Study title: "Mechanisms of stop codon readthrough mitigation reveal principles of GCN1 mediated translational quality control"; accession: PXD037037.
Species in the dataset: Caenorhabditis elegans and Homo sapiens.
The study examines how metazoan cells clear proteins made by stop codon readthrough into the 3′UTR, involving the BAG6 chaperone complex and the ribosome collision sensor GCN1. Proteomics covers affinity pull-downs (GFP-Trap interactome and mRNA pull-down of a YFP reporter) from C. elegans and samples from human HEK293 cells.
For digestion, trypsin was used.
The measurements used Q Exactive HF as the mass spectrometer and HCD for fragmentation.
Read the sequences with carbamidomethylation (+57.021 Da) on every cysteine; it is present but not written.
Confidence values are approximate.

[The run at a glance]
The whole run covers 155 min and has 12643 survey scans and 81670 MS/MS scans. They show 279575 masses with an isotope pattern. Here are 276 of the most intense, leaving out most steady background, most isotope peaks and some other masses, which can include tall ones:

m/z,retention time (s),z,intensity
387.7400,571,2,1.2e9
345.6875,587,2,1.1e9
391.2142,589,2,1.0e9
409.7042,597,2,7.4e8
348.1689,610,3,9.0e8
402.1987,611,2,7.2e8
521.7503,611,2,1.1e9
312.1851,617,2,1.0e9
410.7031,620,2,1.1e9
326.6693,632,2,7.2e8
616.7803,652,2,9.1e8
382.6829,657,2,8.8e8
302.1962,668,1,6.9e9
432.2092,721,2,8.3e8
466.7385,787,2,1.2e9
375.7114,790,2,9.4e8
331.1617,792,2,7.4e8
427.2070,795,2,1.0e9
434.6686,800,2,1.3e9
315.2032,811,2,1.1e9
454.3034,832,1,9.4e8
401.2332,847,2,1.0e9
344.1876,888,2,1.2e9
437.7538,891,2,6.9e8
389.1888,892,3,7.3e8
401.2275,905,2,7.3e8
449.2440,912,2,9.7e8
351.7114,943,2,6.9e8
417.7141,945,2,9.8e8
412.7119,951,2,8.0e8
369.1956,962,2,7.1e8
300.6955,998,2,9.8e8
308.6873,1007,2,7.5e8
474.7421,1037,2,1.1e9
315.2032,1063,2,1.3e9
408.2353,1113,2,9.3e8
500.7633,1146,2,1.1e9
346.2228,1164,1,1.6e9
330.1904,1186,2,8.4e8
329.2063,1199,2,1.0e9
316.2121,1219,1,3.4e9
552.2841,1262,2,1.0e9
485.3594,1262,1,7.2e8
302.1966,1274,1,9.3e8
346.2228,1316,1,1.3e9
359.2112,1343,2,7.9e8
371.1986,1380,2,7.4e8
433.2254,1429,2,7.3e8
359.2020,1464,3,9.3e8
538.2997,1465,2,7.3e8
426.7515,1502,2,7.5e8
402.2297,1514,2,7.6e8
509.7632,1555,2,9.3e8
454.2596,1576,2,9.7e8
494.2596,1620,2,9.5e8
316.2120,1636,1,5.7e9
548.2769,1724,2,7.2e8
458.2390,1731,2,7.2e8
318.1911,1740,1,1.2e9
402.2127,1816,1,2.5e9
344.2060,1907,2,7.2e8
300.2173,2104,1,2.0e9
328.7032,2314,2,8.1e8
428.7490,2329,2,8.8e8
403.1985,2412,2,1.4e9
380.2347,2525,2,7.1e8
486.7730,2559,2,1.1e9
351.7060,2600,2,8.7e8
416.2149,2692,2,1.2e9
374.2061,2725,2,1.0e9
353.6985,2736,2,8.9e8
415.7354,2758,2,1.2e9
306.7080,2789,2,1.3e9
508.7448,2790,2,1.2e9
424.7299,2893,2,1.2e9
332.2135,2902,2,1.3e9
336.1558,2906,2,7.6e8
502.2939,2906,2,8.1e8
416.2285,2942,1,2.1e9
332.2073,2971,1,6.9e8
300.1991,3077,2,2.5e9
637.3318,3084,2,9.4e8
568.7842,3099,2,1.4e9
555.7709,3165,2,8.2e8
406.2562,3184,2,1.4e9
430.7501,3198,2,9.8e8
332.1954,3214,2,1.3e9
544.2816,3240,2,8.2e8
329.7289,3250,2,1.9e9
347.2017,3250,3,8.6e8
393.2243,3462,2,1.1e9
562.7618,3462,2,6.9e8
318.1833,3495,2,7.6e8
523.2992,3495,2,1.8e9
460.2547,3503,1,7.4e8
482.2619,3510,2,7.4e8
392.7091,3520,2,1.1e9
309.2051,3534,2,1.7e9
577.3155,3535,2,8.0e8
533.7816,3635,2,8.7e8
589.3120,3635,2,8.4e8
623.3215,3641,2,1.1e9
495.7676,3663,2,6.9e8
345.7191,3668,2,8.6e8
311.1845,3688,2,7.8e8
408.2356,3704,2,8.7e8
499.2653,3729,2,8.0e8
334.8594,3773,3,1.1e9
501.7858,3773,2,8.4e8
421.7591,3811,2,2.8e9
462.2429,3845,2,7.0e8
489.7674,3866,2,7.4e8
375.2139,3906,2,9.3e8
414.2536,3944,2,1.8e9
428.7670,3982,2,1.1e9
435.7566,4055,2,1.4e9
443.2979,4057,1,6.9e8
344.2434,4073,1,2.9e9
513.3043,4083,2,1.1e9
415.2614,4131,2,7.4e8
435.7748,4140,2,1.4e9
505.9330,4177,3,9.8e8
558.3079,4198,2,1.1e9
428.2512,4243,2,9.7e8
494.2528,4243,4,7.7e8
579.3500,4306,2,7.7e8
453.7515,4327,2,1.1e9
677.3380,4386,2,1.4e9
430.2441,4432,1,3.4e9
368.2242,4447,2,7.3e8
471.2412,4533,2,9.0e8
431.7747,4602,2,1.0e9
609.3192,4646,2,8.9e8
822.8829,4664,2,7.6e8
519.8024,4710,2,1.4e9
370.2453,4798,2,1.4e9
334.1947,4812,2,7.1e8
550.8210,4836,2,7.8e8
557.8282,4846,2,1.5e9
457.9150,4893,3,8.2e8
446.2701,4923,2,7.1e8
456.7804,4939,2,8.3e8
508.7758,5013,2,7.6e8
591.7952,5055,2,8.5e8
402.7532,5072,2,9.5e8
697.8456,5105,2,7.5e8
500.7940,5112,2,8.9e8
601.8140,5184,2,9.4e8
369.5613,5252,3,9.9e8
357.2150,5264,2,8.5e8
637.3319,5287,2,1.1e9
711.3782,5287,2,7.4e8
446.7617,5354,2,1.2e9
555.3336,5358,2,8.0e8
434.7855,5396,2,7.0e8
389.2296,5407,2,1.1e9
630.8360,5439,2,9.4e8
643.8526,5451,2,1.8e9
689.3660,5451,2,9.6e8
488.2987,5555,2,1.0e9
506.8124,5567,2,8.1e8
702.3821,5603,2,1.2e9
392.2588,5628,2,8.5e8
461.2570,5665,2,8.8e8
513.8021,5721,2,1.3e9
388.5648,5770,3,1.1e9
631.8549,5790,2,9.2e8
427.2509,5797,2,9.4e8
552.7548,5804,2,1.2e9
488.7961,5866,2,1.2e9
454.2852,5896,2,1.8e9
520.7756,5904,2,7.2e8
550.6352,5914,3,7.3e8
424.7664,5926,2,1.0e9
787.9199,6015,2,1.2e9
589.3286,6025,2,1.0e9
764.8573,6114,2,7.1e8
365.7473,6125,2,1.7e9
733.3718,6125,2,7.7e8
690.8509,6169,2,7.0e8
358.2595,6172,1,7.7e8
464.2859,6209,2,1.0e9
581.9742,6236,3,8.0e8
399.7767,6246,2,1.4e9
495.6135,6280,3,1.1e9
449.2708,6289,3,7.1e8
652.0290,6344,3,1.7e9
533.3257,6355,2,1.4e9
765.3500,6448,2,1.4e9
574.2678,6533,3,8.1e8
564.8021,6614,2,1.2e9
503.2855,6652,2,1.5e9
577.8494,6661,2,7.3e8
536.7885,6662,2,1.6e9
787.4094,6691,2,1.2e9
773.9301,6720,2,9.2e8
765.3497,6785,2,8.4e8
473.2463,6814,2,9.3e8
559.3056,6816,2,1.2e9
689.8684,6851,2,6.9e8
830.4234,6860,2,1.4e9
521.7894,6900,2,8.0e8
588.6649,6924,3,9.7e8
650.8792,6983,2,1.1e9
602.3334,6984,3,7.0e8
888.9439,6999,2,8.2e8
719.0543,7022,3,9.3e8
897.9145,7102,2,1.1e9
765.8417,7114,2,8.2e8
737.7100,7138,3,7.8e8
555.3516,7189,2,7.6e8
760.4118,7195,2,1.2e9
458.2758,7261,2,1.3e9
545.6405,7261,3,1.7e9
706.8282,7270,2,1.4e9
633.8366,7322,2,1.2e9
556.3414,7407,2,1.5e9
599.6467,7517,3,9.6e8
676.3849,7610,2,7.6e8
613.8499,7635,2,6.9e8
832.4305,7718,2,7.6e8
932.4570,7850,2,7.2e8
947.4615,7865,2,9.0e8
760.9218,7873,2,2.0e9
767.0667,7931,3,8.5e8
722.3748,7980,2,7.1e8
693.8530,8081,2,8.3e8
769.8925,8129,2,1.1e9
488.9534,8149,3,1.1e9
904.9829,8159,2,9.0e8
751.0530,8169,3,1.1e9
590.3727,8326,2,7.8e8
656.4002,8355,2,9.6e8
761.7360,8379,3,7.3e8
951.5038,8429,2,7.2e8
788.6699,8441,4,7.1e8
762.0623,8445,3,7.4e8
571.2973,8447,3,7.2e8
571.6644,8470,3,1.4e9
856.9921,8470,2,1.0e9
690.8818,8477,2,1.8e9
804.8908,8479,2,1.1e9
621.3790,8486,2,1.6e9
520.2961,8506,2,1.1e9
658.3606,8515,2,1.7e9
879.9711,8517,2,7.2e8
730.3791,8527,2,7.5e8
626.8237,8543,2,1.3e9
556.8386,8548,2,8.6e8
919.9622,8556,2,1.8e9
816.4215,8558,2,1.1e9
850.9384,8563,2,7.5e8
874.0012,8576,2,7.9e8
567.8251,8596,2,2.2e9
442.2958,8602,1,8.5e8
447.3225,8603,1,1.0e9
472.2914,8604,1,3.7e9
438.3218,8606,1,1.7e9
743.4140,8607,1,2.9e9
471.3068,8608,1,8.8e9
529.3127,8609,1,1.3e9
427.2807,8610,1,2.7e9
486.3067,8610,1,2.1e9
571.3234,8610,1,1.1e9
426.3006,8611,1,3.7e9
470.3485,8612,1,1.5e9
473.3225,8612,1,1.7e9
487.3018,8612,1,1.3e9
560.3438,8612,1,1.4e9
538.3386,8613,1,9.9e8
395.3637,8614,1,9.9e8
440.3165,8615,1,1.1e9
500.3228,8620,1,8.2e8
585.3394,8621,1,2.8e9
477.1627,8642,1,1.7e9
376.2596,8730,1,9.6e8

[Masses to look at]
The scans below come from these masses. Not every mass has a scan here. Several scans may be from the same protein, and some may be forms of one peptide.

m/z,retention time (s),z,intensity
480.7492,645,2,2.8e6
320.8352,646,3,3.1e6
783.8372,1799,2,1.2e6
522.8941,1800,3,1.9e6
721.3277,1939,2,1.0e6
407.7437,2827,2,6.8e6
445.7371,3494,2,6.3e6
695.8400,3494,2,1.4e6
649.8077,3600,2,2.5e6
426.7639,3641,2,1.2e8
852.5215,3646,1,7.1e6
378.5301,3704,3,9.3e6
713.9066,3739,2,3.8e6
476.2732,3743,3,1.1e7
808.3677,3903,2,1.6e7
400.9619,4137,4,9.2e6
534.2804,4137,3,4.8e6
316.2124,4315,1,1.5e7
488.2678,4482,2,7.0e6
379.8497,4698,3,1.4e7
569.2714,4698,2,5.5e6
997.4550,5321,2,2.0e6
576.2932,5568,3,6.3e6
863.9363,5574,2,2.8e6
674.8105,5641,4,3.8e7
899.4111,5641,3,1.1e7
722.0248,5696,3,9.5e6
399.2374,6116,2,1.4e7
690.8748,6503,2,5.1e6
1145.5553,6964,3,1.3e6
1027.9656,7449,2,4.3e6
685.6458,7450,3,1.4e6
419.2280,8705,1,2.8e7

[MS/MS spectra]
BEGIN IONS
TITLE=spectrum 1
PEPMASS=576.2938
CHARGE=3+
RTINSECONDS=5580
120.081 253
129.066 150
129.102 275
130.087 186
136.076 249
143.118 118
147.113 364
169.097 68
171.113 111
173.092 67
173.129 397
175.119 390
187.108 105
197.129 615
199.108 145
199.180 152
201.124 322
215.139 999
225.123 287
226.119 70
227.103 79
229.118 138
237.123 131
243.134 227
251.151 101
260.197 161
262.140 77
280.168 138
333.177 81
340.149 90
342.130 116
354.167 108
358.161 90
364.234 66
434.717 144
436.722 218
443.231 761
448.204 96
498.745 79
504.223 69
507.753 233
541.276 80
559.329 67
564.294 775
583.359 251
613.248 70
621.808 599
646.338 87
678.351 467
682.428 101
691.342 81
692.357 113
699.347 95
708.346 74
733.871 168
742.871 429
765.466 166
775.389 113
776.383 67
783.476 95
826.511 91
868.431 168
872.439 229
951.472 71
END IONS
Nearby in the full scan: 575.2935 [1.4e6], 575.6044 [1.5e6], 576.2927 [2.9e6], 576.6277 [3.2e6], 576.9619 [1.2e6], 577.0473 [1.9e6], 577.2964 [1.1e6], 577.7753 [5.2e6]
Explained peaks:
- y1, 175.119
- int(EP-CO), 199.108
- int(LD-CO), 201.124
- a2, 215.139
- b2-H2O, 225.123
- int(EP), 227.103
- int(LD), 229.118
- b2, 243.134
- y4²⁺, 280.168
- int(ELD-H2O), 340.149
- b3-H2O, 354.167
- int(ELD), 358.161
- y7-NH3²⁺, 434.717
- y7²⁺, 443.231
- y8-H2O²⁺, 498.745
- y8²⁺, 507.753
- y4, 559.329
- y9²⁺, 564.294
- y10²⁺, 621.808
- y11²⁺, 678.351
- y12-H2O²⁺, 733.871
- y12²⁺, 742.871
- y7-NH3, 868.431
Proposed peptides:
1. EIELDIEPNDRVER (prob. 99%)
Source protein: Ubiquitin-like protein NEDD8 (ned-8, Q93725)

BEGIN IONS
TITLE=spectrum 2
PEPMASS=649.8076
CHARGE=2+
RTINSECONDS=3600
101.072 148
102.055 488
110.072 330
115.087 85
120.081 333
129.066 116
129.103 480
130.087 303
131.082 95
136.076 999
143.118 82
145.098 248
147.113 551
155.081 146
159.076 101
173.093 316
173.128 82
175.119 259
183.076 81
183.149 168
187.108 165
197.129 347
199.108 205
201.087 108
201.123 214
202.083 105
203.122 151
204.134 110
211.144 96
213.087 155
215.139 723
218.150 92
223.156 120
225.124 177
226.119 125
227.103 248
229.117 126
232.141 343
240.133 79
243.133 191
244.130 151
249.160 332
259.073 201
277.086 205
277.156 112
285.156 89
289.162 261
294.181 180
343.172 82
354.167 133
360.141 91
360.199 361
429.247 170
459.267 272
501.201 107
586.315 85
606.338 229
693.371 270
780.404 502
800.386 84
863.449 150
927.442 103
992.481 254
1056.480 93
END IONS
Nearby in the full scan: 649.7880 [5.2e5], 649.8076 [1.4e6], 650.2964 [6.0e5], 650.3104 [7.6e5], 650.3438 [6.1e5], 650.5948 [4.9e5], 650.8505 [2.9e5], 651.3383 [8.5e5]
Explained peaks:
- immonium Q, 101.072
- a1, 102.055
- immonium F, 120.081
- y1, 175.119
- a2, 215.139
- b2-H2O, 225.124
- y2, 232.141
- b2, 243.133
- int(VQG), 285.156
- y3-NH3, 343.172
- b3-H2O, 354.167
- y3, 360.199
- y4, 459.267
- b4-H2O, 501.201
- y5, 606.338
- y6, 693.371
- y7, 780.404
- y8, 927.442
- y9-CH4SO, 992.481
- y9, 1056.480
Proposed peptides:
1. EIEM[+15.9949]SSFVQGR (prob. 99%)
Source protein: Small ribosomal subunit protein mS29 (dap-3, G5EFC8)

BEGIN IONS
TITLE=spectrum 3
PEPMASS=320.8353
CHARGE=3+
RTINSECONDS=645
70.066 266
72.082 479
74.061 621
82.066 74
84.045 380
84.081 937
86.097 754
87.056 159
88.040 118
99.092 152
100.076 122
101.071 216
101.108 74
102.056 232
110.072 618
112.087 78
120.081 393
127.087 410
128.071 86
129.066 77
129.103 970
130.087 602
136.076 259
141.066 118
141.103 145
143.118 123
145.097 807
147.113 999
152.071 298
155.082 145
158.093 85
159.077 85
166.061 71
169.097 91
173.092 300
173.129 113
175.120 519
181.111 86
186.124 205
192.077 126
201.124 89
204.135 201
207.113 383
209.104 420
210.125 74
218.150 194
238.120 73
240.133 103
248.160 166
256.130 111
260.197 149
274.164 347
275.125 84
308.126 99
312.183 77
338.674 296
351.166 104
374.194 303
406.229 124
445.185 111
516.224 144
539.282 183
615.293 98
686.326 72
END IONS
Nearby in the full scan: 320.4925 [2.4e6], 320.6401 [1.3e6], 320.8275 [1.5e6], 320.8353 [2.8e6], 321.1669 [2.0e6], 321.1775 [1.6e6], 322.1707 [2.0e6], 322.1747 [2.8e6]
Explained peaks:
- immonium V, 72.082
- y1²⁺, 74.061
- immonium K-NH3, 84.081
- a1, 87.056
- immonium K, 101.108
- immonium H, 110.072
- y1-H2O, 129.103
- y1-NH3, 130.087
- immonium Y, 136.076
- y1, 147.113
- a2, 186.124
- y2, 248.160
- y6²⁺, 338.674
- y7²⁺, 374.194
- y5, 539.282
Proposed peptides:
1. NVAHAGYTK (prob. 98%)
Source protein: ATP-dependent RNA helicase glh-2 (glh-2, Q966L9)

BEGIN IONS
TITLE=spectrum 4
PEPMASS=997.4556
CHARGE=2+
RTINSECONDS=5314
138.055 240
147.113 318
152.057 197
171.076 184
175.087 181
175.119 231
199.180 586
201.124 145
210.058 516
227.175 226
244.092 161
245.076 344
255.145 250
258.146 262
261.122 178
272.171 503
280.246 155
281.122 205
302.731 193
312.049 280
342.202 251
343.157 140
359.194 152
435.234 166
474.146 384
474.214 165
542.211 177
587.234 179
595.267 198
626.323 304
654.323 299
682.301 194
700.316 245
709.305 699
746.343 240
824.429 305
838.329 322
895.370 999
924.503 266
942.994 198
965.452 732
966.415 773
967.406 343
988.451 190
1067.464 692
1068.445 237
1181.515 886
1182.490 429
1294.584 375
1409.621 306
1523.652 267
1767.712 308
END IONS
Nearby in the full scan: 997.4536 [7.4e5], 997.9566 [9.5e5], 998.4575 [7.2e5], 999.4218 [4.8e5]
Explained peaks:
- y1, 175.119
- a2, 199.180
- b2, 227.175
- int(EN), 244.092
- int(DE), 245.076
- y2-NH3, 255.145
- int(YP), 261.122
- y2, 272.171
- b3, 342.202
- y3, 435.234
- int(DEND), 474.146
- y4, 595.267
- b6-H2O, 682.301
- b6, 700.316
- y6, 709.305
- y8, 895.370
- y9, 966.415
- precursor-H2O²⁺, 988.451
- y10, 1067.464
- y11, 1181.515
- y12, 1294.584
- y13, 1409.621
- y14, 1523.652
- y16, 1767.712
Proposed peptides:
1. LIDENDLNTAGEGGCYPR (prob. 99%)
Source protein: ATP-dependent RNA helicase glh-2 (glh-2, Q966L9)

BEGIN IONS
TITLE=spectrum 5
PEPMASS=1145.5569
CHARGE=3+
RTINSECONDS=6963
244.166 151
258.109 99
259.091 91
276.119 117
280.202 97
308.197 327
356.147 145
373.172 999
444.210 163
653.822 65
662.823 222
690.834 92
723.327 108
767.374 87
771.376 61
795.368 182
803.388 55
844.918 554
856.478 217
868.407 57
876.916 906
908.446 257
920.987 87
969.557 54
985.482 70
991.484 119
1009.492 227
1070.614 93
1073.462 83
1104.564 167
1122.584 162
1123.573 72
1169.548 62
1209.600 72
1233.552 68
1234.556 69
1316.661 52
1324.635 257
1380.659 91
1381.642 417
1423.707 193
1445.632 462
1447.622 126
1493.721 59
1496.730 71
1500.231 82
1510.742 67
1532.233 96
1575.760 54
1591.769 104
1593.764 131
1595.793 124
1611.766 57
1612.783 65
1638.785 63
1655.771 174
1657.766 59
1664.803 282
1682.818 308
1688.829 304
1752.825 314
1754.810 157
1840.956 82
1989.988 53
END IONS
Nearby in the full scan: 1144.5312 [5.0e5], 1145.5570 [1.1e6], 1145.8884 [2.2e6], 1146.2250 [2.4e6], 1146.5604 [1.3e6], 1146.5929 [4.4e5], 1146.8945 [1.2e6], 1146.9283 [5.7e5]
Explained peaks:
- y2-H2O, 258.109
- y2-NH3, 259.091
- y2, 276.119
- int(PPI), 308.197
- y3-NH3, 356.147
- y3, 373.172
- y4, 444.210
- b12-H2O²⁺, 653.822
- b12²⁺, 662.823
- y12²⁺, 723.327
- b7, 795.368
- y15-CH4SO²⁺, 844.918
- y15-NH3²⁺, 868.407
- y15²⁺, 876.916
- b8, 908.446
- y8, 985.482
- b9-H2O, 991.484
- b9, 1009.492
- b10-H2O, 1104.564
- b10, 1122.584
- y10-CH4SO, 1169.548
- b11, 1209.600
- y10, 1233.552
- y10 isotope, 1234.556
- b12, 1324.635
- y25-NH3²⁺, 1380.659
- y12-CH4SO, 1381.642
- b13, 1423.707
- y12, 1445.632
- b14-NH3, 1493.721
- b14, 1510.742
- y14-CH4SO, 1591.769
- b15-H2O, 1593.764
- b15, 1611.766
- y14, 1655.771
- b16-H2O, 1664.803
- b16, 1682.818
- y15-CH4SO, 1688.829
- y15, 1752.825
- b19, 1989.988
Proposed peptides:
1. LTNAEEHLTISDVSTAPPIPDTM[+15.9949]RQEQAPQE (prob. 99%)
Source protein: RNA polymerase II transcription factor SIII p18 subunit (elb-1, G5ECR7)

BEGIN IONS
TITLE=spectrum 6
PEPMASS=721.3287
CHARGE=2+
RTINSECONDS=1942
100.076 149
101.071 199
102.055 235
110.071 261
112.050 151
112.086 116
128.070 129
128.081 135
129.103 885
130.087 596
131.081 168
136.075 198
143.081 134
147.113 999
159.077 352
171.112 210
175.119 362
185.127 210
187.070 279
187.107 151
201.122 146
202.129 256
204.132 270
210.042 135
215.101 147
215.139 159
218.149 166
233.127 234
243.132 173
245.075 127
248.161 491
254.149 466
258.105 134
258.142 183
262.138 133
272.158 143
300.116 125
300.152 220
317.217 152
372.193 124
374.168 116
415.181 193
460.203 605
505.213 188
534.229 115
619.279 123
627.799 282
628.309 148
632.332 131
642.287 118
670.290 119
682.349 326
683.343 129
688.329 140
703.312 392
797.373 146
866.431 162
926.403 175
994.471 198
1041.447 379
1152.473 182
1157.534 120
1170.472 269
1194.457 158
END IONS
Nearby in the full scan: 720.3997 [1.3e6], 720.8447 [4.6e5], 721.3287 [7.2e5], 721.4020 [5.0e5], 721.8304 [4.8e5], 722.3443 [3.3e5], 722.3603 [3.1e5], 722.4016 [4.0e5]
Explained peaks:
- immonium E, 102.055
- immonium R-NH3, 112.086
- y1-H2O, 129.103
- y1-NH3, 130.087
- a2, 131.081
- immonium Y, 136.075
- y1, 147.113
- b2, 159.077
- y2, 248.161
- b3-H2O, 254.149
- b3, 272.158
- y10²⁺, 642.287
- y5, 682.349
- y6, 797.373
- y7, 926.403
- y8, 1041.447
- y9-H2O, 1152.473
- y9, 1170.472
Proposed peptides:
1. GTLEDEDYRDTK (prob. 99%)
Source protein: KIF-binding protein (CELE_F33C8.4, Q17680)

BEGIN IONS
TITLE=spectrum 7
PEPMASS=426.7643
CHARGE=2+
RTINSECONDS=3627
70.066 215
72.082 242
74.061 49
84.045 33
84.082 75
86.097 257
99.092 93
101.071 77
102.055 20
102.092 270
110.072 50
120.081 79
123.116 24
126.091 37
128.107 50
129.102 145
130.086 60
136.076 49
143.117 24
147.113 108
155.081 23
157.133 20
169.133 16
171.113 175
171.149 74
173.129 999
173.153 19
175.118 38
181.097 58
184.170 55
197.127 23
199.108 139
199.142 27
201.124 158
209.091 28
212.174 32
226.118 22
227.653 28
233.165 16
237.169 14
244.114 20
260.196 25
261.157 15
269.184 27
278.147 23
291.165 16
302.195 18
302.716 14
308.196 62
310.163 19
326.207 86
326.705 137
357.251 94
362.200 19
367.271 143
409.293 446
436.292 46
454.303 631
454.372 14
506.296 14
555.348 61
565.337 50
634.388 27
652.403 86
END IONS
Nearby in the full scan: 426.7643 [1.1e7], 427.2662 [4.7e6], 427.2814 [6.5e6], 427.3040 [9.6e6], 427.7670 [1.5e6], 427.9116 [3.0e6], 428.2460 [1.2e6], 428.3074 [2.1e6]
Explained peaks:
- immonium P, 70.066
- immonium V, 72.082
- a1, 74.061
- immonium K-NH3, 84.082
- immonium L/I, 86.097
- y1-H2O, 129.102
- y1-NH3, 130.086
- y1, 147.113
- int(VP-CO), 169.133
- int(PT-CO), 171.113
- a2, 173.129
- int(PT-H2O), 181.097
- int(VP), 197.127
- int(PT), 199.108
- b2, 201.124
- y4²⁺, 227.653
- y2, 260.196
- int(PPL), 308.196
- y6²⁺, 326.705
- y3, 357.251
- y4-H2O, 436.292
- y4, 454.303
- int(PTPPL), 506.296
- y5, 555.348
- y6-H2O, 634.388
- y6, 652.403
Proposed peptides:
1. TVPTPPLK (prob. 99%)
Source protein: ET module (gfi-1, Q94246)

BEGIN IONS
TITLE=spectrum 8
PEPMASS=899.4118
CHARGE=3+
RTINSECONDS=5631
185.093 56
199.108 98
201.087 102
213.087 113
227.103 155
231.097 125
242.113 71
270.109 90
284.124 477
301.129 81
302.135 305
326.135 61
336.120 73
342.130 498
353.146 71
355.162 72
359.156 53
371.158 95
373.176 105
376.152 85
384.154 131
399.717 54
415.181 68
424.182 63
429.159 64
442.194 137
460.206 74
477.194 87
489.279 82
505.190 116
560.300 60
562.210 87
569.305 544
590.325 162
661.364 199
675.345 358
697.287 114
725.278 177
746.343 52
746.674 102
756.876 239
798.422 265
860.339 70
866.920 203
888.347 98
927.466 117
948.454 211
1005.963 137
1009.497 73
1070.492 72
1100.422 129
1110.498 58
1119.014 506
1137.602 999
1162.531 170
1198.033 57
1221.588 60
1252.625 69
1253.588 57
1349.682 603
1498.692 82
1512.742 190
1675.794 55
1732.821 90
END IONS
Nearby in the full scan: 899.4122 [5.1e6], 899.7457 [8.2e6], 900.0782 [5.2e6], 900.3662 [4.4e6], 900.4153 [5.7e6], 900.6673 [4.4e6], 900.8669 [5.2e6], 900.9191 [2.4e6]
Explained peaks:
- int(SP), 185.093
- int(PE-CO), 199.108
- int(EA), 201.087
- int(PD), 213.087
- int(PE), 227.103
- int(TE), 231.097
- b3-H2O, 284.124
- b3, 302.135
- int(DYG), 336.120
- int(PED), 342.130
- b4-H2O, 355.162
- b4, 373.176
- int(YPD), 376.152
- int(YGY), 384.154
- y7²⁺, 399.717
- int(SPED), 429.159
- b5-H2O, 442.194
- b5, 460.206
- y4, 489.279
- int(PEDY), 505.190
- y10-H2O²⁺, 560.300
- y10²⁺, 569.305
- y5, 590.325
- y6, 661.364
- y12²⁺, 675.345
- int(PEDYGY), 725.278
- y13²⁺, 756.876
- y7, 798.422
- y15²⁺, 866.920
- y8, 927.466
- y16²⁺, 948.454
- y17²⁺, 1005.963
- y18²⁺, 1070.492
- y19-NH3²⁺, 1110.498
- y19²⁺, 1119.014
- y10, 1137.602
- y20²⁺, 1162.531
- y11, 1252.625
- y12, 1349.682
- y13, 1512.742
- y14, 1675.794
- y15, 1732.821
Proposed peptides:
1. ATEASPEDYGYYPDPLEHATGREK (prob. 99%)
Source protein: COX5B-domain-containing protein (cox-5b, P90849)

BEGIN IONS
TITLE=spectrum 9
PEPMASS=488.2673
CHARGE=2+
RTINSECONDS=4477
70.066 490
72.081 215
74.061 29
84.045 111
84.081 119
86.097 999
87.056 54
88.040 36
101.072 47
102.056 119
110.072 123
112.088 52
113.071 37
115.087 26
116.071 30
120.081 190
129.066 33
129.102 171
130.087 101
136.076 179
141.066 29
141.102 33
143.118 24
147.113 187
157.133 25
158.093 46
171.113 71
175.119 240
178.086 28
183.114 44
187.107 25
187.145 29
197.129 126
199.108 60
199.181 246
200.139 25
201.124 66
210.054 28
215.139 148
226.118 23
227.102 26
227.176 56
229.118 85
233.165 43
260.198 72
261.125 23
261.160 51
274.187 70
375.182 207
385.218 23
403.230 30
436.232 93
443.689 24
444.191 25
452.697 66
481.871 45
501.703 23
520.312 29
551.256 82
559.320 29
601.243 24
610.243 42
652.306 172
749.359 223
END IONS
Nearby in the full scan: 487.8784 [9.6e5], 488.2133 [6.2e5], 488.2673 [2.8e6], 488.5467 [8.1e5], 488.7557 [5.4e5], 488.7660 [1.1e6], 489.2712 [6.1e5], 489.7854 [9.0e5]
Explained peaks:
- immonium P, 70.066
- immonium T, 74.061
- immonium L/I, 86.097
- immonium N, 87.056
- immonium D, 88.040
- immonium R-NH3, 112.088
- immonium F, 120.081
- y1-NH3, 158.093
- int(PT-CO), 171.113
- y1, 175.119
- int(PT), 199.108
- a2, 199.181
- b2, 227.176
- y6²⁺, 375.182
- y3, 436.232
- y4, 551.256
- y5, 652.306
- y6, 749.359
Proposed peptides:
1. ILPTDNFR (prob. 98%)
Source protein: Poly(A) RNA polymerase gld-2 (gld-2, O17087)

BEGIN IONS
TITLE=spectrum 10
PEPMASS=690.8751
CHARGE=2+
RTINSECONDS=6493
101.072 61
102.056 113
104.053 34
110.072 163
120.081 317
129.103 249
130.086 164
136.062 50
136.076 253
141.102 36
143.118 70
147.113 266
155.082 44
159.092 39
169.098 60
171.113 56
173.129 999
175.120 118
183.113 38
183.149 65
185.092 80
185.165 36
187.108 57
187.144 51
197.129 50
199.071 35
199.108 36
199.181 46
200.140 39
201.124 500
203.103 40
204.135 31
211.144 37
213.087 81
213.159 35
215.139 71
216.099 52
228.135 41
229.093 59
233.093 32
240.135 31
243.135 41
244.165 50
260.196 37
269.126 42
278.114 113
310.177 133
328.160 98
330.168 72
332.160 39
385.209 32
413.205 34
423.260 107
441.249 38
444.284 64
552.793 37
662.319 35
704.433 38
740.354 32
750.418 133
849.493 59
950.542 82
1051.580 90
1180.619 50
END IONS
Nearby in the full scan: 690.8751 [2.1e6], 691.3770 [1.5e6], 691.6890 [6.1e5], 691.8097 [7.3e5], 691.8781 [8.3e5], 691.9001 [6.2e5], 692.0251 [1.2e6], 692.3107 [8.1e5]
Explained peaks:
- immonium E, 102.056
- y1-H2O, 129.103
- y1-NH3, 130.086
- immonium Y, 136.076
- y1, 147.113
- a2, 173.129
- b2-H2O, 183.113
- int(TT-H2O), 185.092
- int(VL-CO), 185.165
- b2, 201.124
- int(TT), 203.103
- int(VL), 213.159
- int(LE-CO), 215.139
- int(NN), 229.093
- int(LE), 243.135
- y2, 310.177
- int(VNN), 328.160
- b3, 330.168
- b4-H2O, 413.205
- y3, 423.260
- int(NNVL), 441.249
- y6, 750.418
- y7, 849.493
- y8, 950.542
- y9, 1051.580
- y10, 1180.619
Proposed peptides:
1. SLETTVNNVLYK (prob. 99%)
Source protein: ET module (gfi-1, Q94246)

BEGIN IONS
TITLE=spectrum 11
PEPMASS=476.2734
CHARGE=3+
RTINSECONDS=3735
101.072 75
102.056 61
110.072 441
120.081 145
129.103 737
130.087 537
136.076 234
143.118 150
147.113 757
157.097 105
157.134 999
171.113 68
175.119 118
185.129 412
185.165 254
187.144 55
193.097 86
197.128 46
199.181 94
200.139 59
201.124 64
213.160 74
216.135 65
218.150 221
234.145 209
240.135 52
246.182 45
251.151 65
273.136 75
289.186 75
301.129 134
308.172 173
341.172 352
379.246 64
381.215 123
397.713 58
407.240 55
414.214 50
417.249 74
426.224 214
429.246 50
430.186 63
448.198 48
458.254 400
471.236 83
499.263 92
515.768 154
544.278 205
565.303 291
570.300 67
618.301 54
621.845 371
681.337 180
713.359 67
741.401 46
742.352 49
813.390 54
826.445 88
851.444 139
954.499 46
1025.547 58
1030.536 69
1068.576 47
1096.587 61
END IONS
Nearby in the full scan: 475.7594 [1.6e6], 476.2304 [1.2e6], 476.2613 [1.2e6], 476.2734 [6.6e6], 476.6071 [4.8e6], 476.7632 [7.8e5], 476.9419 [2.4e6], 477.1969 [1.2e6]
Explained peaks:
- immonium Q, 101.072
- y1-H2O, 129.103
- y1-NH3, 130.087
- y1, 147.113
- a2, 157.134
- b2, 185.129
- int(LV-CO), 185.165
- y2-H2O, 200.139
- y2-NH3, 201.124
- int(LV), 213.160
- y2, 218.150
- y3, 289.186
- y4, 417.249
- y8²⁺, 458.254
- int(VDQR), 499.263
- y9²⁺, 515.768
- y10²⁺, 565.303
- y11²⁺, 621.845
- y9, 1030.536
Proposed peptides:
1. ALLVDQRVDQAAK (prob. 99%)
Source protein: COP9/Signalosome and eIF3 complex-shared subunit 1 (cif-1, Q94261)

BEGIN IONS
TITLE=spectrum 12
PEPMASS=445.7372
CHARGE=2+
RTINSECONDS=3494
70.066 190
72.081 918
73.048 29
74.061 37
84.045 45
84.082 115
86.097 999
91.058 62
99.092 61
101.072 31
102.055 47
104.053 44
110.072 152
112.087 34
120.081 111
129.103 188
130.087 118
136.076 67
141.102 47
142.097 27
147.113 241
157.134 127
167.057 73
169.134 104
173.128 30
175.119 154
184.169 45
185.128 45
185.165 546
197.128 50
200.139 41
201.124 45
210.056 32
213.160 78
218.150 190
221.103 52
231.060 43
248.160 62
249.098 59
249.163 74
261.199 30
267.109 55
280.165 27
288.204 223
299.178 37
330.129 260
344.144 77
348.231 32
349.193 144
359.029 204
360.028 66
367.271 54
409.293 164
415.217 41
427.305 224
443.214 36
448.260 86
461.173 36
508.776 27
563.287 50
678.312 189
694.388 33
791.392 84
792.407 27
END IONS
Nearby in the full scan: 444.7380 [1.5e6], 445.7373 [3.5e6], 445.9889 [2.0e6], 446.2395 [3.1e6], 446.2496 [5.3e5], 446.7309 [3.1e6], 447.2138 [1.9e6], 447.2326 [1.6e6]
Explained peaks:
- immonium V, 72.081
- immonium K-NH3, 84.082
- immonium L/I, 86.097
- immonium M, 104.053
- y1-H2O, 129.103
- y1-NH3, 130.087
- y1, 147.113
- a2, 185.165
- y2-H2O, 200.139
- y2-NH3, 201.124
- b2, 213.160
- y2, 218.150
- int(DD), 231.060
- int(DDV), 330.129
- int(LDD), 344.144
- y3, 349.193
- a4, 415.217
- b4, 443.214
- y4, 448.260
- int(DDVM), 461.173
- y5, 563.287
- y6, 678.312
- y7, 791.392
Proposed peptides:
1. VLDDVMAK (prob. 99%)
Source protein: Mesencephalic astrocyte-derived neurotrophic factor homolog (manf-1, Q9N3B0)

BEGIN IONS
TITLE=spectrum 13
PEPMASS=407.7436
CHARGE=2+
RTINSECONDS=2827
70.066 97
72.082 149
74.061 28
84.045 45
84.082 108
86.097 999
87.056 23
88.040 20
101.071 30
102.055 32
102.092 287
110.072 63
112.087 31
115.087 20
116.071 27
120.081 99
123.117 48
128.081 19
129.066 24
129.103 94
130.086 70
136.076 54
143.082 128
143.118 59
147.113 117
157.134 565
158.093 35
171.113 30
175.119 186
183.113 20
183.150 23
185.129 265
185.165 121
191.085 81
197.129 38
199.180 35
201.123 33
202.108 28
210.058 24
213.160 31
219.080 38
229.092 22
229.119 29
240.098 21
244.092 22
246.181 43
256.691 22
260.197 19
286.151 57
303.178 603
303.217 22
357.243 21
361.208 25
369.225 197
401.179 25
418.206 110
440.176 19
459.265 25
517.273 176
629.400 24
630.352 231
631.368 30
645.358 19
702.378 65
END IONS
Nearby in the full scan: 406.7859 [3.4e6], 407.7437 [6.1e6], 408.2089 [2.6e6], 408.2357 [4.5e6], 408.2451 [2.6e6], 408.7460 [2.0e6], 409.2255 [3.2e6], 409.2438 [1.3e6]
Explained peaks:
- immonium V, 72.082
- immonium Q-NH3, 84.045
- immonium L/I, 86.097
- immonium D, 88.040
- immonium Q, 101.071
- immonium R-NH3, 112.087
- a2, 157.134
- y1-NH3, 158.093
- y1, 175.119
- b2, 185.129
- int(LV-CO), 185.165
- int(LV), 213.160
- int(DQ), 244.092
- y2-NH3, 286.151
- y2, 303.178
- y3-NH3, 401.179
- y3, 418.206
- y4, 517.273
- y5, 630.352
Proposed peptides:
1. ALLVDQR (prob. 95%)
Source protein: COP9/Signalosome and eIF3 complex-shared subunit 1 (cif-1, Q94261) (or a close relative)

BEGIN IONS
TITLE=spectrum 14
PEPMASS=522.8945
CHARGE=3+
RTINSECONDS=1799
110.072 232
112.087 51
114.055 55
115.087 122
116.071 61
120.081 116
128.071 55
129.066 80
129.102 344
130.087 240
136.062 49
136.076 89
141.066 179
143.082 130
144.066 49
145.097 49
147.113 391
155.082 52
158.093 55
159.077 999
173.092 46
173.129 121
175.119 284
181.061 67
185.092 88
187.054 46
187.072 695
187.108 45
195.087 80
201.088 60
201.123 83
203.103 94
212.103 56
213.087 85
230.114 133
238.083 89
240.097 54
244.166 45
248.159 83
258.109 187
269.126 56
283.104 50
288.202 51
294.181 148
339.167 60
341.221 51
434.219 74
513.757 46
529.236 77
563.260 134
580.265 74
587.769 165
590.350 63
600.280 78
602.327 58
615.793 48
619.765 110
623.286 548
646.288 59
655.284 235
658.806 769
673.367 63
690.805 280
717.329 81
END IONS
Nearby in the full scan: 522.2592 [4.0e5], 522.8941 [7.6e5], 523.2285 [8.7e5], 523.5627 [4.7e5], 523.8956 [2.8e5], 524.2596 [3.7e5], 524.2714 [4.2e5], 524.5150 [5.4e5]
Explained peaks:
- immonium R-NH3, 112.087
- y1-NH3, 158.093
- a2, 159.077
- y1, 175.119
- b2, 187.072
- a3, 230.114
- b3-H2O, 240.097
- b3, 258.109
- y3, 434.219
- y4, 563.260
- y10-CH4SO²⁺, 587.769
- y10²⁺, 619.765
- y11-CH4SO²⁺, 623.286
- y11²⁺, 655.284
- y12-CH4SO²⁺, 658.806
- y12²⁺, 690.805
Proposed peptides:
1. DAAAARDDAM[+15.9949]ECVR (prob. 90%)
Source protein: COP9/Signalosome and eIF3 complex-shared subunit 1 (cif-1, Q94261)

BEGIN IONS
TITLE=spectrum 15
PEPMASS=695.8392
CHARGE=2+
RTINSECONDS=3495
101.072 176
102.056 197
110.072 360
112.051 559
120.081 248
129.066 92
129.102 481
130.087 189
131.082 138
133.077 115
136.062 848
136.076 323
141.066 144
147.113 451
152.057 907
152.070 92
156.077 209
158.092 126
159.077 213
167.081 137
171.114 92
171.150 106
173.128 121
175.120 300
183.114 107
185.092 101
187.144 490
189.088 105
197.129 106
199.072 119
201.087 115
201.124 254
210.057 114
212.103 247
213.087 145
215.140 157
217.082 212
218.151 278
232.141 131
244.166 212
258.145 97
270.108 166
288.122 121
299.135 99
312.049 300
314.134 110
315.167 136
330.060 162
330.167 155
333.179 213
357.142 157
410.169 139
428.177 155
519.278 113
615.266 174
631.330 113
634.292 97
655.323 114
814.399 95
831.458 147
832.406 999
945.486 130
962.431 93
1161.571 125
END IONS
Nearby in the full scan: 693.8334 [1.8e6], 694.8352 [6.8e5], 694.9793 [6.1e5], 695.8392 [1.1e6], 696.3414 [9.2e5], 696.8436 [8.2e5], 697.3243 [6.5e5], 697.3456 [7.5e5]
Explained peaks:
- immonium E, 102.056
- y1-H2O, 129.102
- y1-NH3, 130.087
- a2, 131.082
- b2-H2O, 141.066
- y1, 147.113
- b2, 159.077
- y2-NH3, 201.124
- b3-H2O, 212.103
- y2, 218.151
- int(ASE-H2O), 270.108
- int(ASE), 288.122
- b4-H2O, 299.135
- int(PTD), 314.134
- y3-H2O, 315.167
- int(SEL), 330.167
- y3, 333.179
- b5-H2O, 428.177
- y5, 519.278
- int(PTDSVD), 615.266
- y8-H2O, 814.399
- y8, 832.406
- y9, 945.486
- y11, 1161.571
Proposed peptides:
1. ASASELPTDSVDAK (prob. 99%)
Source protein: Poly(A) RNA polymerase gld-2 (gld-2, O17087)

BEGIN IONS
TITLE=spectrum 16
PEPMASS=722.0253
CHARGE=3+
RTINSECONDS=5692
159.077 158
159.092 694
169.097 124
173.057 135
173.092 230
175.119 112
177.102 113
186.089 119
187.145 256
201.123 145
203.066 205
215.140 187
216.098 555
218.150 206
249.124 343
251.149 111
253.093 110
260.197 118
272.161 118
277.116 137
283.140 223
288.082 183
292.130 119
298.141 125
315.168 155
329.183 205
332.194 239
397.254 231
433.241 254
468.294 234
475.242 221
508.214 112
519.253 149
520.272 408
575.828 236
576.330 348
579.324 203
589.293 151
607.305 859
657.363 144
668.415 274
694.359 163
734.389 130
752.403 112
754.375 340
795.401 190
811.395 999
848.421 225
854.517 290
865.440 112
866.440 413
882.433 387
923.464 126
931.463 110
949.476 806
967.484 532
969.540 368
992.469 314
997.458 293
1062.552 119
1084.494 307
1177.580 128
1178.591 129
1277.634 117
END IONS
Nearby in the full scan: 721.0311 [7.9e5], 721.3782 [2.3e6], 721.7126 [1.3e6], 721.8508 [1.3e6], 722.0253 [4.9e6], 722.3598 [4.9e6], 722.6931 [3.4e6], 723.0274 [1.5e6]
Explained peaks:
- int(TA), 173.092
- int(NA), 186.089
- int(TL-CO), 187.145
- y2-NH3, 201.123
- int(SD), 203.066
- int(TL), 215.140
- b2, 216.098
- y2, 218.150
- int(LH), 251.149
- int(HD), 253.093
- int(GFS), 292.130
- y3-NH3, 315.168
- b3, 329.183
- y3, 332.194
- y4, 433.241
- b9-H2O²⁺, 475.242
- y5, 520.272
- b5, 579.324
- y6-H2O, 589.293
- y6, 607.305
- b6, 694.359
- y7, 754.375
- b7, 795.401
- y8, 811.395
- b8-H2O, 848.421
- b8, 866.440
- y9, 882.433
- b9-H2O, 949.476
- b9, 967.484
- y10, 997.458
- b10-H2O, 1062.552
- y11, 1084.494
Proposed peptides:
1. SQLLHDTATLSDAGFSSTNAK (prob. 99%)
Source protein: RNA polymerase II transcription factor SIII p18 subunit (elb-1, G5ECR7)

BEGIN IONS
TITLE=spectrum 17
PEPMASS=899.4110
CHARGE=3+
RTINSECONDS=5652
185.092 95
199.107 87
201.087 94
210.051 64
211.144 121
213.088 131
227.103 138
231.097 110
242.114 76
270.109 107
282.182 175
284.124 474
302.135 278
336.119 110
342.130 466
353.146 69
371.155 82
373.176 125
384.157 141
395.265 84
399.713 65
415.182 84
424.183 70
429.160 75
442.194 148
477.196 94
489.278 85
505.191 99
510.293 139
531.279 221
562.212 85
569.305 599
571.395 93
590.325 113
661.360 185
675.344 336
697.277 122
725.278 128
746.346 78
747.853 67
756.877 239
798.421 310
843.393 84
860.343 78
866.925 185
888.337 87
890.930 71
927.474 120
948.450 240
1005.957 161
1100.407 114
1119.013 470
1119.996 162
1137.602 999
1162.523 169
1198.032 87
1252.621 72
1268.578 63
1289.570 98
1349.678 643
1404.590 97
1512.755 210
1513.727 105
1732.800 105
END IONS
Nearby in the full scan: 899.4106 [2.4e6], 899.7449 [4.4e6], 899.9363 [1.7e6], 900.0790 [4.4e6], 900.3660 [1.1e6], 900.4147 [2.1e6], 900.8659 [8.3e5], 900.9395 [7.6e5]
The same precursor as scan 8 and at about the same time. Recurring here: that scan's y12²⁺, y13, y13²⁺, y15²⁺, y16²⁺, y17²⁺, y19²⁺ and y20²⁺.
Explained peaks:
- int(SP), 185.092
- int(PE-CO), 199.107
- int(EA), 201.087
- int(PL), 211.144
- int(PD), 213.088
- int(PE), 227.103
- int(TE), 231.097
- b3-H2O, 284.124
- b3, 302.135
- int(DYG), 336.119
- int(PED), 342.130
- b4, 373.176
- int(YGY), 384.157
- y7²⁺, 399.713
- int(YYP), 424.183
- int(SPED), 429.160
- b5-H2O, 442.194
- y4, 489.278
- int(PEDY), 505.191
- int(PEDYG), 562.212
- y10²⁺, 569.305
- y5, 590.325
- y6, 661.360
- y12²⁺, 675.344
- int(PEDYGY), 725.278
- y13²⁺, 756.877
- y7, 798.421
- y15²⁺, 866.925
- y8, 927.474
- y16²⁺, 948.450
- y17²⁺, 1005.957
- y19²⁺, 1119.013
- y10, 1137.602
- y20²⁺, 1162.523
- y21²⁺, 1198.032
- y11, 1252.621
- y12, 1349.678
- y13, 1512.755
Proposed peptides:
1. ATEASPEDYGYYPDPLEHATGREK (prob. 99%)
Source protein: COX5B-domain-containing protein (cox-5b, P90849)

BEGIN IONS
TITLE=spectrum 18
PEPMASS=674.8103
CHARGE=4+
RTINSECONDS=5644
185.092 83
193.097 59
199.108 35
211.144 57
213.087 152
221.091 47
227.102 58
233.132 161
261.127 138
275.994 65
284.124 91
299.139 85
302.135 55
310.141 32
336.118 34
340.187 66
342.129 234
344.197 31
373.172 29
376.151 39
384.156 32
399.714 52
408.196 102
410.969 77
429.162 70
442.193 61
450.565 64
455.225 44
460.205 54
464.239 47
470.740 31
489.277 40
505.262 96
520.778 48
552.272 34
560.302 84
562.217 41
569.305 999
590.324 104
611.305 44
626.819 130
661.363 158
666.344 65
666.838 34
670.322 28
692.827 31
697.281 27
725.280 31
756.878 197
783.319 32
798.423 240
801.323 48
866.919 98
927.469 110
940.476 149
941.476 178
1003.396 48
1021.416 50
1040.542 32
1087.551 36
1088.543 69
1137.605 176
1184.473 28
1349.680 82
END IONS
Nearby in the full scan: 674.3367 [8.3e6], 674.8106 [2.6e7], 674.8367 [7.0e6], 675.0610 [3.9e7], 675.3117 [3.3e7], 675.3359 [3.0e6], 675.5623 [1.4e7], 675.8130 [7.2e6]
The same neutral mass as scan 17, in a different charge state and at about the same time. Shared peaks include that scan's y7, y7²⁺, y8, y10, y10²⁺, y12, y13²⁺ and y15²⁺.
Explained peaks:
- int(SP), 185.092
- int(YG-CO), 193.097
- int(PE-CO), 199.108
- int(PL), 211.144
- int(PD), 213.087
- int(YG), 221.091
- int(PE), 227.102
- b3-H2O, 284.124
- b3, 302.135
- int(PDP), 310.141
- int(DYG), 336.118
- int(PLE), 340.187
- int(PED), 342.129
- b4, 373.172
- int(YPD), 376.151
- int(YGY), 384.156
- y7²⁺, 399.714
- int(SPED), 429.162
- b5-H2O, 442.193
- y12³⁺, 450.565
- y8-H2O²⁺, 455.225
- b5, 460.205
- y8²⁺, 464.239
- y4, 489.277
- y9²⁺, 520.778
- y10-H2O²⁺, 560.302
- int(PEDYG), 562.217
- y10²⁺, 569.305
- y5, 590.324
- y11²⁺, 626.819
- y6, 661.363
- y12-H2O²⁺, 666.344
- y12-NH3²⁺, 666.838
- int(PEDYGY), 725.280
- y13²⁺, 756.878
- b8-H2O, 783.319
- y7, 798.423
- b8, 801.323
- y15²⁺, 866.919
- y8, 927.469
- b10-H2O, 1003.396
- b10, 1021.416
- y9, 1040.542
- y10, 1137.605
- b11, 1184.473
- y12, 1349.680
Proposed peptides:
1. ATEASPEDYGYYPDPLEHATGREK (prob. 99%)
Source protein: COX5B-domain-containing protein (cox-5b, P90849)

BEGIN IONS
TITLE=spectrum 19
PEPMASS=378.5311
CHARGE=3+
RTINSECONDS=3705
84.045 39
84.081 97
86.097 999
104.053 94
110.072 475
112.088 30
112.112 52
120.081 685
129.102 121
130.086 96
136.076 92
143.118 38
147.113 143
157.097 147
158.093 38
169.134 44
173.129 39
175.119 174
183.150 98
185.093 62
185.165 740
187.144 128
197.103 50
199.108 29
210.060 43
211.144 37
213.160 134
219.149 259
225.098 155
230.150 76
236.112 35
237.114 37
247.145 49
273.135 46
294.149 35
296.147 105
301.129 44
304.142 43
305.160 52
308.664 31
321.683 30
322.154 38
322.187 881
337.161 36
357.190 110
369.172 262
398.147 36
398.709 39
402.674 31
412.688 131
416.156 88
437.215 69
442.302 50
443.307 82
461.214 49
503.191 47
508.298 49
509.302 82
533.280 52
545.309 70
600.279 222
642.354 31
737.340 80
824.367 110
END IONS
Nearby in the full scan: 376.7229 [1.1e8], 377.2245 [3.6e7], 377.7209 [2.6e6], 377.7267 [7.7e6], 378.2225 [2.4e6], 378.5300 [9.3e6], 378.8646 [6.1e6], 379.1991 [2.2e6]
Explained peaks:
- immonium L/I, 86.097
- immonium H, 110.072
- immonium R-NH3, 112.088
- immonium F, 120.081
- immonium Y, 136.076
- int(PS-CO), 157.097
- y1-NH3, 158.093
- y1, 175.119
- int(PS), 185.093
- a2, 185.165
- int(SH-CO), 197.103
- b2, 213.160
- int(SH), 225.098
- int(HY-CO), 273.135
- int(HY), 301.129
- int(PSH-H2O), 304.142
- y2-NH3, 305.160
- int(PSH), 322.154
- y2, 322.187
- y5²⁺, 369.172
- y6²⁺, 412.688
- int(HYD), 416.156
- y3, 437.215
- y7²⁺, 461.214
- int(SHYD), 503.191
- y4, 600.279
- y5, 737.340
- y6, 824.367
Proposed peptides:
1. LVPSHYDFR (prob. 99%)
Source protein: COX5B-domain-containing protein (cox-5b, P90849)

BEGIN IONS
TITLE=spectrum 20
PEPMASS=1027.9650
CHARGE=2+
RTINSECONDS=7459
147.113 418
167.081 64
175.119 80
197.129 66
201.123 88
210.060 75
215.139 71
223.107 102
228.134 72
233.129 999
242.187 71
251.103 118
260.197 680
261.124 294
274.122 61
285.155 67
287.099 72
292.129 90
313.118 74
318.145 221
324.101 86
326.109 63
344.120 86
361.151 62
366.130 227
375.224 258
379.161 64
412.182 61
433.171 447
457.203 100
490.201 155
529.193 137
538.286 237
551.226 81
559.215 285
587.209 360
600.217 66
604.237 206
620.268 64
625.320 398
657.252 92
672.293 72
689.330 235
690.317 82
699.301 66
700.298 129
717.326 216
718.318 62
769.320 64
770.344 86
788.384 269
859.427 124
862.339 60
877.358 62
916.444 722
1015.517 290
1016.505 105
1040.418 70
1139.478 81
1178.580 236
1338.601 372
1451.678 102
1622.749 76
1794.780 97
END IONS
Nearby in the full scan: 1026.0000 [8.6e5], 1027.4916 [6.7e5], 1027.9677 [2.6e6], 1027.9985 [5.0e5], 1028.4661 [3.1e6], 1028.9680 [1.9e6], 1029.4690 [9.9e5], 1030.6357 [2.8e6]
Explained peaks:
- y1, 147.113
- int(YS-CO), 223.107
- int(NL), 228.134
- a2, 233.129
- y2-H2O, 242.187
- int(YS), 251.103
- y2, 260.197
- b2, 261.124
- int(LC), 274.122
- int(GNL), 285.155
- int(DGN), 287.099
- int(GAY), 292.129
- b3, 318.145
- int(CY), 324.101
- int(GDGN), 344.120
- int(SYD), 366.130
- y3, 375.224
- int(GAYS), 379.161
- b4, 433.171
- b5, 490.201
- int(YSYD), 529.193
- y4, 538.286
- int(NLCY), 551.226
- b6-NH3, 587.209
- b6, 604.237
- y5, 625.320
- a7, 689.330
- b7-H2O, 699.301
- b7-NH3, 700.298
- b7, 717.326
- y6, 788.384
- y7, 859.427
- b8, 877.358
- y8, 916.444
- y9, 1015.517
- b9, 1040.418
- b10, 1139.478
- y10, 1178.580
- y11, 1338.601
- y12, 1451.678
- y14, 1622.749
- y16, 1794.780
Proposed peptides:
1. PYGDGNLCYVGAYSYDLK (prob. 99%)
Source protein: ET module (gfi-1, Q94246)

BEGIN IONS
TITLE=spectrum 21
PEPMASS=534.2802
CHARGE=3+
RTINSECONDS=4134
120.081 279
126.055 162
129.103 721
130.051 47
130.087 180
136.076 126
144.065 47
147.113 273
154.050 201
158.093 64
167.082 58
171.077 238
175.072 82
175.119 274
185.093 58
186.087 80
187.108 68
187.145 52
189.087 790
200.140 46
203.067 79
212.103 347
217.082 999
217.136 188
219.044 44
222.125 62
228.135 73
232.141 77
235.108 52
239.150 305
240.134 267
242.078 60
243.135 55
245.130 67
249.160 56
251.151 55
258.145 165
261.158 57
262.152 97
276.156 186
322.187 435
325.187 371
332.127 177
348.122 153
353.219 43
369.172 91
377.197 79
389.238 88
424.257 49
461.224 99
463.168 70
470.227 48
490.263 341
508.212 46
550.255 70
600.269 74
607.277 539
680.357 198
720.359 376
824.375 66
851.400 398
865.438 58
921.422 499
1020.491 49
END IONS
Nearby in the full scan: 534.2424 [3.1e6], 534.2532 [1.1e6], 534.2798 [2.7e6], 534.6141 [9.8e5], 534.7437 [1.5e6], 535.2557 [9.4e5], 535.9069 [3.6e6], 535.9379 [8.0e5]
Relative to scan 19, this peptide measures about 467.25 Da heavier. Recurring here: that scan's y1, y2, y5²⁺ and y6.
Explained peaks:
- immonium F, 120.081
- immonium Y, 136.076
- y1-NH3, 158.093
- y1, 175.119
- b2-H2O, 239.150
- b2-NH3, 240.134
- y2, 322.187
- int(PNL), 325.187
- y5²⁺, 369.172
- b7²⁺, 389.238
- int(PNLV), 424.257
- y6, 824.375
- y7, 921.422
- y8, 1020.491
Proposed peptides:
1. QKPNLVPSHYDFR (prob. 99%)
Source protein: COX5B-domain-containing protein (cox-5b, P90849)

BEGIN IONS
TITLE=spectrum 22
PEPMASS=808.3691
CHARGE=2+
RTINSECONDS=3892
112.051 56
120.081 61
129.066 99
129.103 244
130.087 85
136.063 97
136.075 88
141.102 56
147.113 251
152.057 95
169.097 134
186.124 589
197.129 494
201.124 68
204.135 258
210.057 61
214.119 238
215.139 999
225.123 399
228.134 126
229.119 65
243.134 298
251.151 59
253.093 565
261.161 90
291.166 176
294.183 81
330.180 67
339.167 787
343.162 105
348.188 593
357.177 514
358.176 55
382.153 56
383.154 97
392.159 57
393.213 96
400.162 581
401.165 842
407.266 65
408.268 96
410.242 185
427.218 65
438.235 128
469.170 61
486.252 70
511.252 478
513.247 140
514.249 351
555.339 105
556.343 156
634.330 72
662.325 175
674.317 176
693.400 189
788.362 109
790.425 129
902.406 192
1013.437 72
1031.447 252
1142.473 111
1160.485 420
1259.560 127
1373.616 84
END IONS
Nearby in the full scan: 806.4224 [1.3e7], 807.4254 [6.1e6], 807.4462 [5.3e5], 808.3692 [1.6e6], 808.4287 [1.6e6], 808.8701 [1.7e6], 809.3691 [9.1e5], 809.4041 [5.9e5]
Explained peaks:
- y1-H2O, 129.103
- y1-NH3, 130.087
- immonium Y, 136.075
- y1, 147.113
- y2-H2O, 186.124
- int(VE-CO), 201.124
- y2, 204.135
- int(NV), 214.119
- a2, 215.139
- b2-H2O, 225.123
- int(IN), 228.134
- int(VE), 229.119
- b2, 243.134
- y3, 291.166
- y4-H2O, 330.180
- b3-H2O, 339.167
- int(NVE), 343.162
- y4, 348.188
- b3, 357.177
- int(NNY), 392.159
- b4-H2O, 438.235
- y5, 511.252
- y6, 674.317
- y7, 788.362
- y8, 902.406
- y9-H2O, 1013.437
- y9, 1031.447
- y10-H2O, 1142.473
- y10, 1160.485
- y11, 1259.560
Proposed peptides:
1. EINVEENNYYGSGK (prob. 99%)
Source protein: Epoxide hydrolase (CELE_W01A11.1, Q23068)

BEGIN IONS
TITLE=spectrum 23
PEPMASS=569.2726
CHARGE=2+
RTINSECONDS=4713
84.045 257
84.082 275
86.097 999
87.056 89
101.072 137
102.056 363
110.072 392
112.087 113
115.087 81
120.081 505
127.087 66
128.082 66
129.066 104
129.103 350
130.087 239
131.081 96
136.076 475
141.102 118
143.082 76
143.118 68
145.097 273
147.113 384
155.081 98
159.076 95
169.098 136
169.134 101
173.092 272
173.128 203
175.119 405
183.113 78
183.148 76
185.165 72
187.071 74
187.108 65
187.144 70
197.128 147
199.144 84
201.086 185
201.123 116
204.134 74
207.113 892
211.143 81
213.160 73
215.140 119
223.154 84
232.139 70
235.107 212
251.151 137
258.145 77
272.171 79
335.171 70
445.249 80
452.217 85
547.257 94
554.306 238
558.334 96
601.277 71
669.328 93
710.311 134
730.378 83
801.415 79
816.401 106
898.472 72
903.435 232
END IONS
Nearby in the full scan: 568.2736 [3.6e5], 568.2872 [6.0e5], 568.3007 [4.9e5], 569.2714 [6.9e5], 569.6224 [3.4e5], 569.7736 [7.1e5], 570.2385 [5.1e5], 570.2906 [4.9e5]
Explained peaks:
- immonium E-H2O, 84.045
- immonium L/I, 86.097
- immonium E, 102.056
- immonium H, 110.072
- immonium R-NH3, 112.087
- immonium F, 120.081
- y1, 175.119
- a2, 207.113
- b2, 235.107
- y5²⁺, 335.171
- y7²⁺, 452.217
- y4, 554.306
- y5, 669.328
- y6, 816.401
- y7, 903.435
Proposed peptides:
1. SFSFDHLER (prob. 99%)
Source protein: COP9/Signalosome and eIF3 complex-shared subunit 1 (cif-1, Q94261)

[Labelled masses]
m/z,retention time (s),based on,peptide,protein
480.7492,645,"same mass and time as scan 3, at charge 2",NVAHAGYTK,glh-2
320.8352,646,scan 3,NVAHAGYTK,glh-2
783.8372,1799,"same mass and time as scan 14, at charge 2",DAAAARDDAM[+15.9949]ECVR,cif-1
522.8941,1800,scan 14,DAAAARDDAM[+15.9949]ECVR,cif-1
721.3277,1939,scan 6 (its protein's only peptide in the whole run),GTLEDEDYRDTK,KIF-binding protein (Q17680) (rests on one peptide)
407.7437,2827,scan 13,ALLVDQR,cif-1 (or a close relative)
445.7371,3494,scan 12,VLDDVMAK,manf-1
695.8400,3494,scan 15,ASASELPTDSVDAK,gld-2
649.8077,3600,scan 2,EIEM[+15.9949]SSFVQGR,dap-3
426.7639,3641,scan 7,TVPTPPLK,gfi-1
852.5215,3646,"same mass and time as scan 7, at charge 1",TVPTPPLK,gfi-1
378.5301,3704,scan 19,LVPSHYDFR,cox-5b
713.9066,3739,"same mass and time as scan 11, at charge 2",ALLVDQRVDQAAK,cif-1
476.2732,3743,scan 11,ALLVDQRVDQAAK,cif-1
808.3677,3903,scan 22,EINVEENNYYGSGK,Epoxide hydrolase (Q23068)
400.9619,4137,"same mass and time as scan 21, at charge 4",QKPNLVPSHYDFR,cox-5b
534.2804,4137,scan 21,QKPNLVPSHYDFR,cox-5b
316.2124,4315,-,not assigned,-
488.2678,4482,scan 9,ILPTDNFR,gld-2
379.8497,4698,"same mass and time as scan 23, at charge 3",SFSFDHLER,cif-1
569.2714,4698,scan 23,SFSFDHLER,cif-1
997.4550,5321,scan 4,LIDENDLNTAGEGGCYPR,glh-2
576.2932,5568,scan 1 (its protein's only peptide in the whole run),EIELDIEPNDRVER,ned-8 (rests on one peptide)
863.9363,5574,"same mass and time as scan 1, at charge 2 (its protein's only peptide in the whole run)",EIELDIEPNDRVER,ned-8 (rests on one peptide)
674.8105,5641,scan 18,ATEASPEDYGYYPDPLEHATGREK,cox-5b
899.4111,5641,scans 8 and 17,ATEASPEDYGYYPDPLEHATGREK,cox-5b
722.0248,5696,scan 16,SQLLHDTATLSDAGFSSTNAK,elb-1
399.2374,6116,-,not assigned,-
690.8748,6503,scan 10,SLETTVNNVLYK,gfi-1
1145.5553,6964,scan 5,LTNAEEHLTISDVSTAPPIPDTM[+15.9949]RQEQAPQE,elb-1
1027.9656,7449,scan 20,PYGDGNLCYVGAYSYDLK,gfi-1
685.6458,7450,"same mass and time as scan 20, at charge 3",PYGDGNLCYVGAYSYDLK,gfi-1
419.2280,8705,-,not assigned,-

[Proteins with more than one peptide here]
- Scans 3 and 4: 2 peptides of ATP-dependent RNA helicase glh-2 (glh-2, Q966L9). These scans cover residues 566-574 and 614-631 of its 974 residues.
- Scans 5 and 16: 2 peptides of RNA polymerase II transcription factor SIII p18 subunit (elb-1, G5ECR7). These scans cover residues 57-77 and 88-118 of its 118 residues.
- Scans 7, 10 and 20: 3 peptides of ET module (gfi-1, Q94246). These scans cover residues 898-915, 1095-1102 and 1897-1908 of its 2153 residues.
- Scans 8, 17, 18, 19 and 21: 3 peptides of COX5B-domain-containing protein (cox-5b, P90849). These scans cover residues 28-51 and 78-90 of its 132 residues.
- Scans 9 and 15: 2 peptides of Poly(A) RNA polymerase gld-2 (gld-2, O17087). These scans cover residues 306-319 and 517-524 of its 1113 residues.
- Scans 11, 13, 14 and 23: 4 peptides of COP9/Signalosome and eIF3 complex-shared subunit 1 (cif-1, Q94261). These scans cover residues 179-191, 204-217 and 225-233 of its 390 residues. 1 of the peptides could also come from a close relative.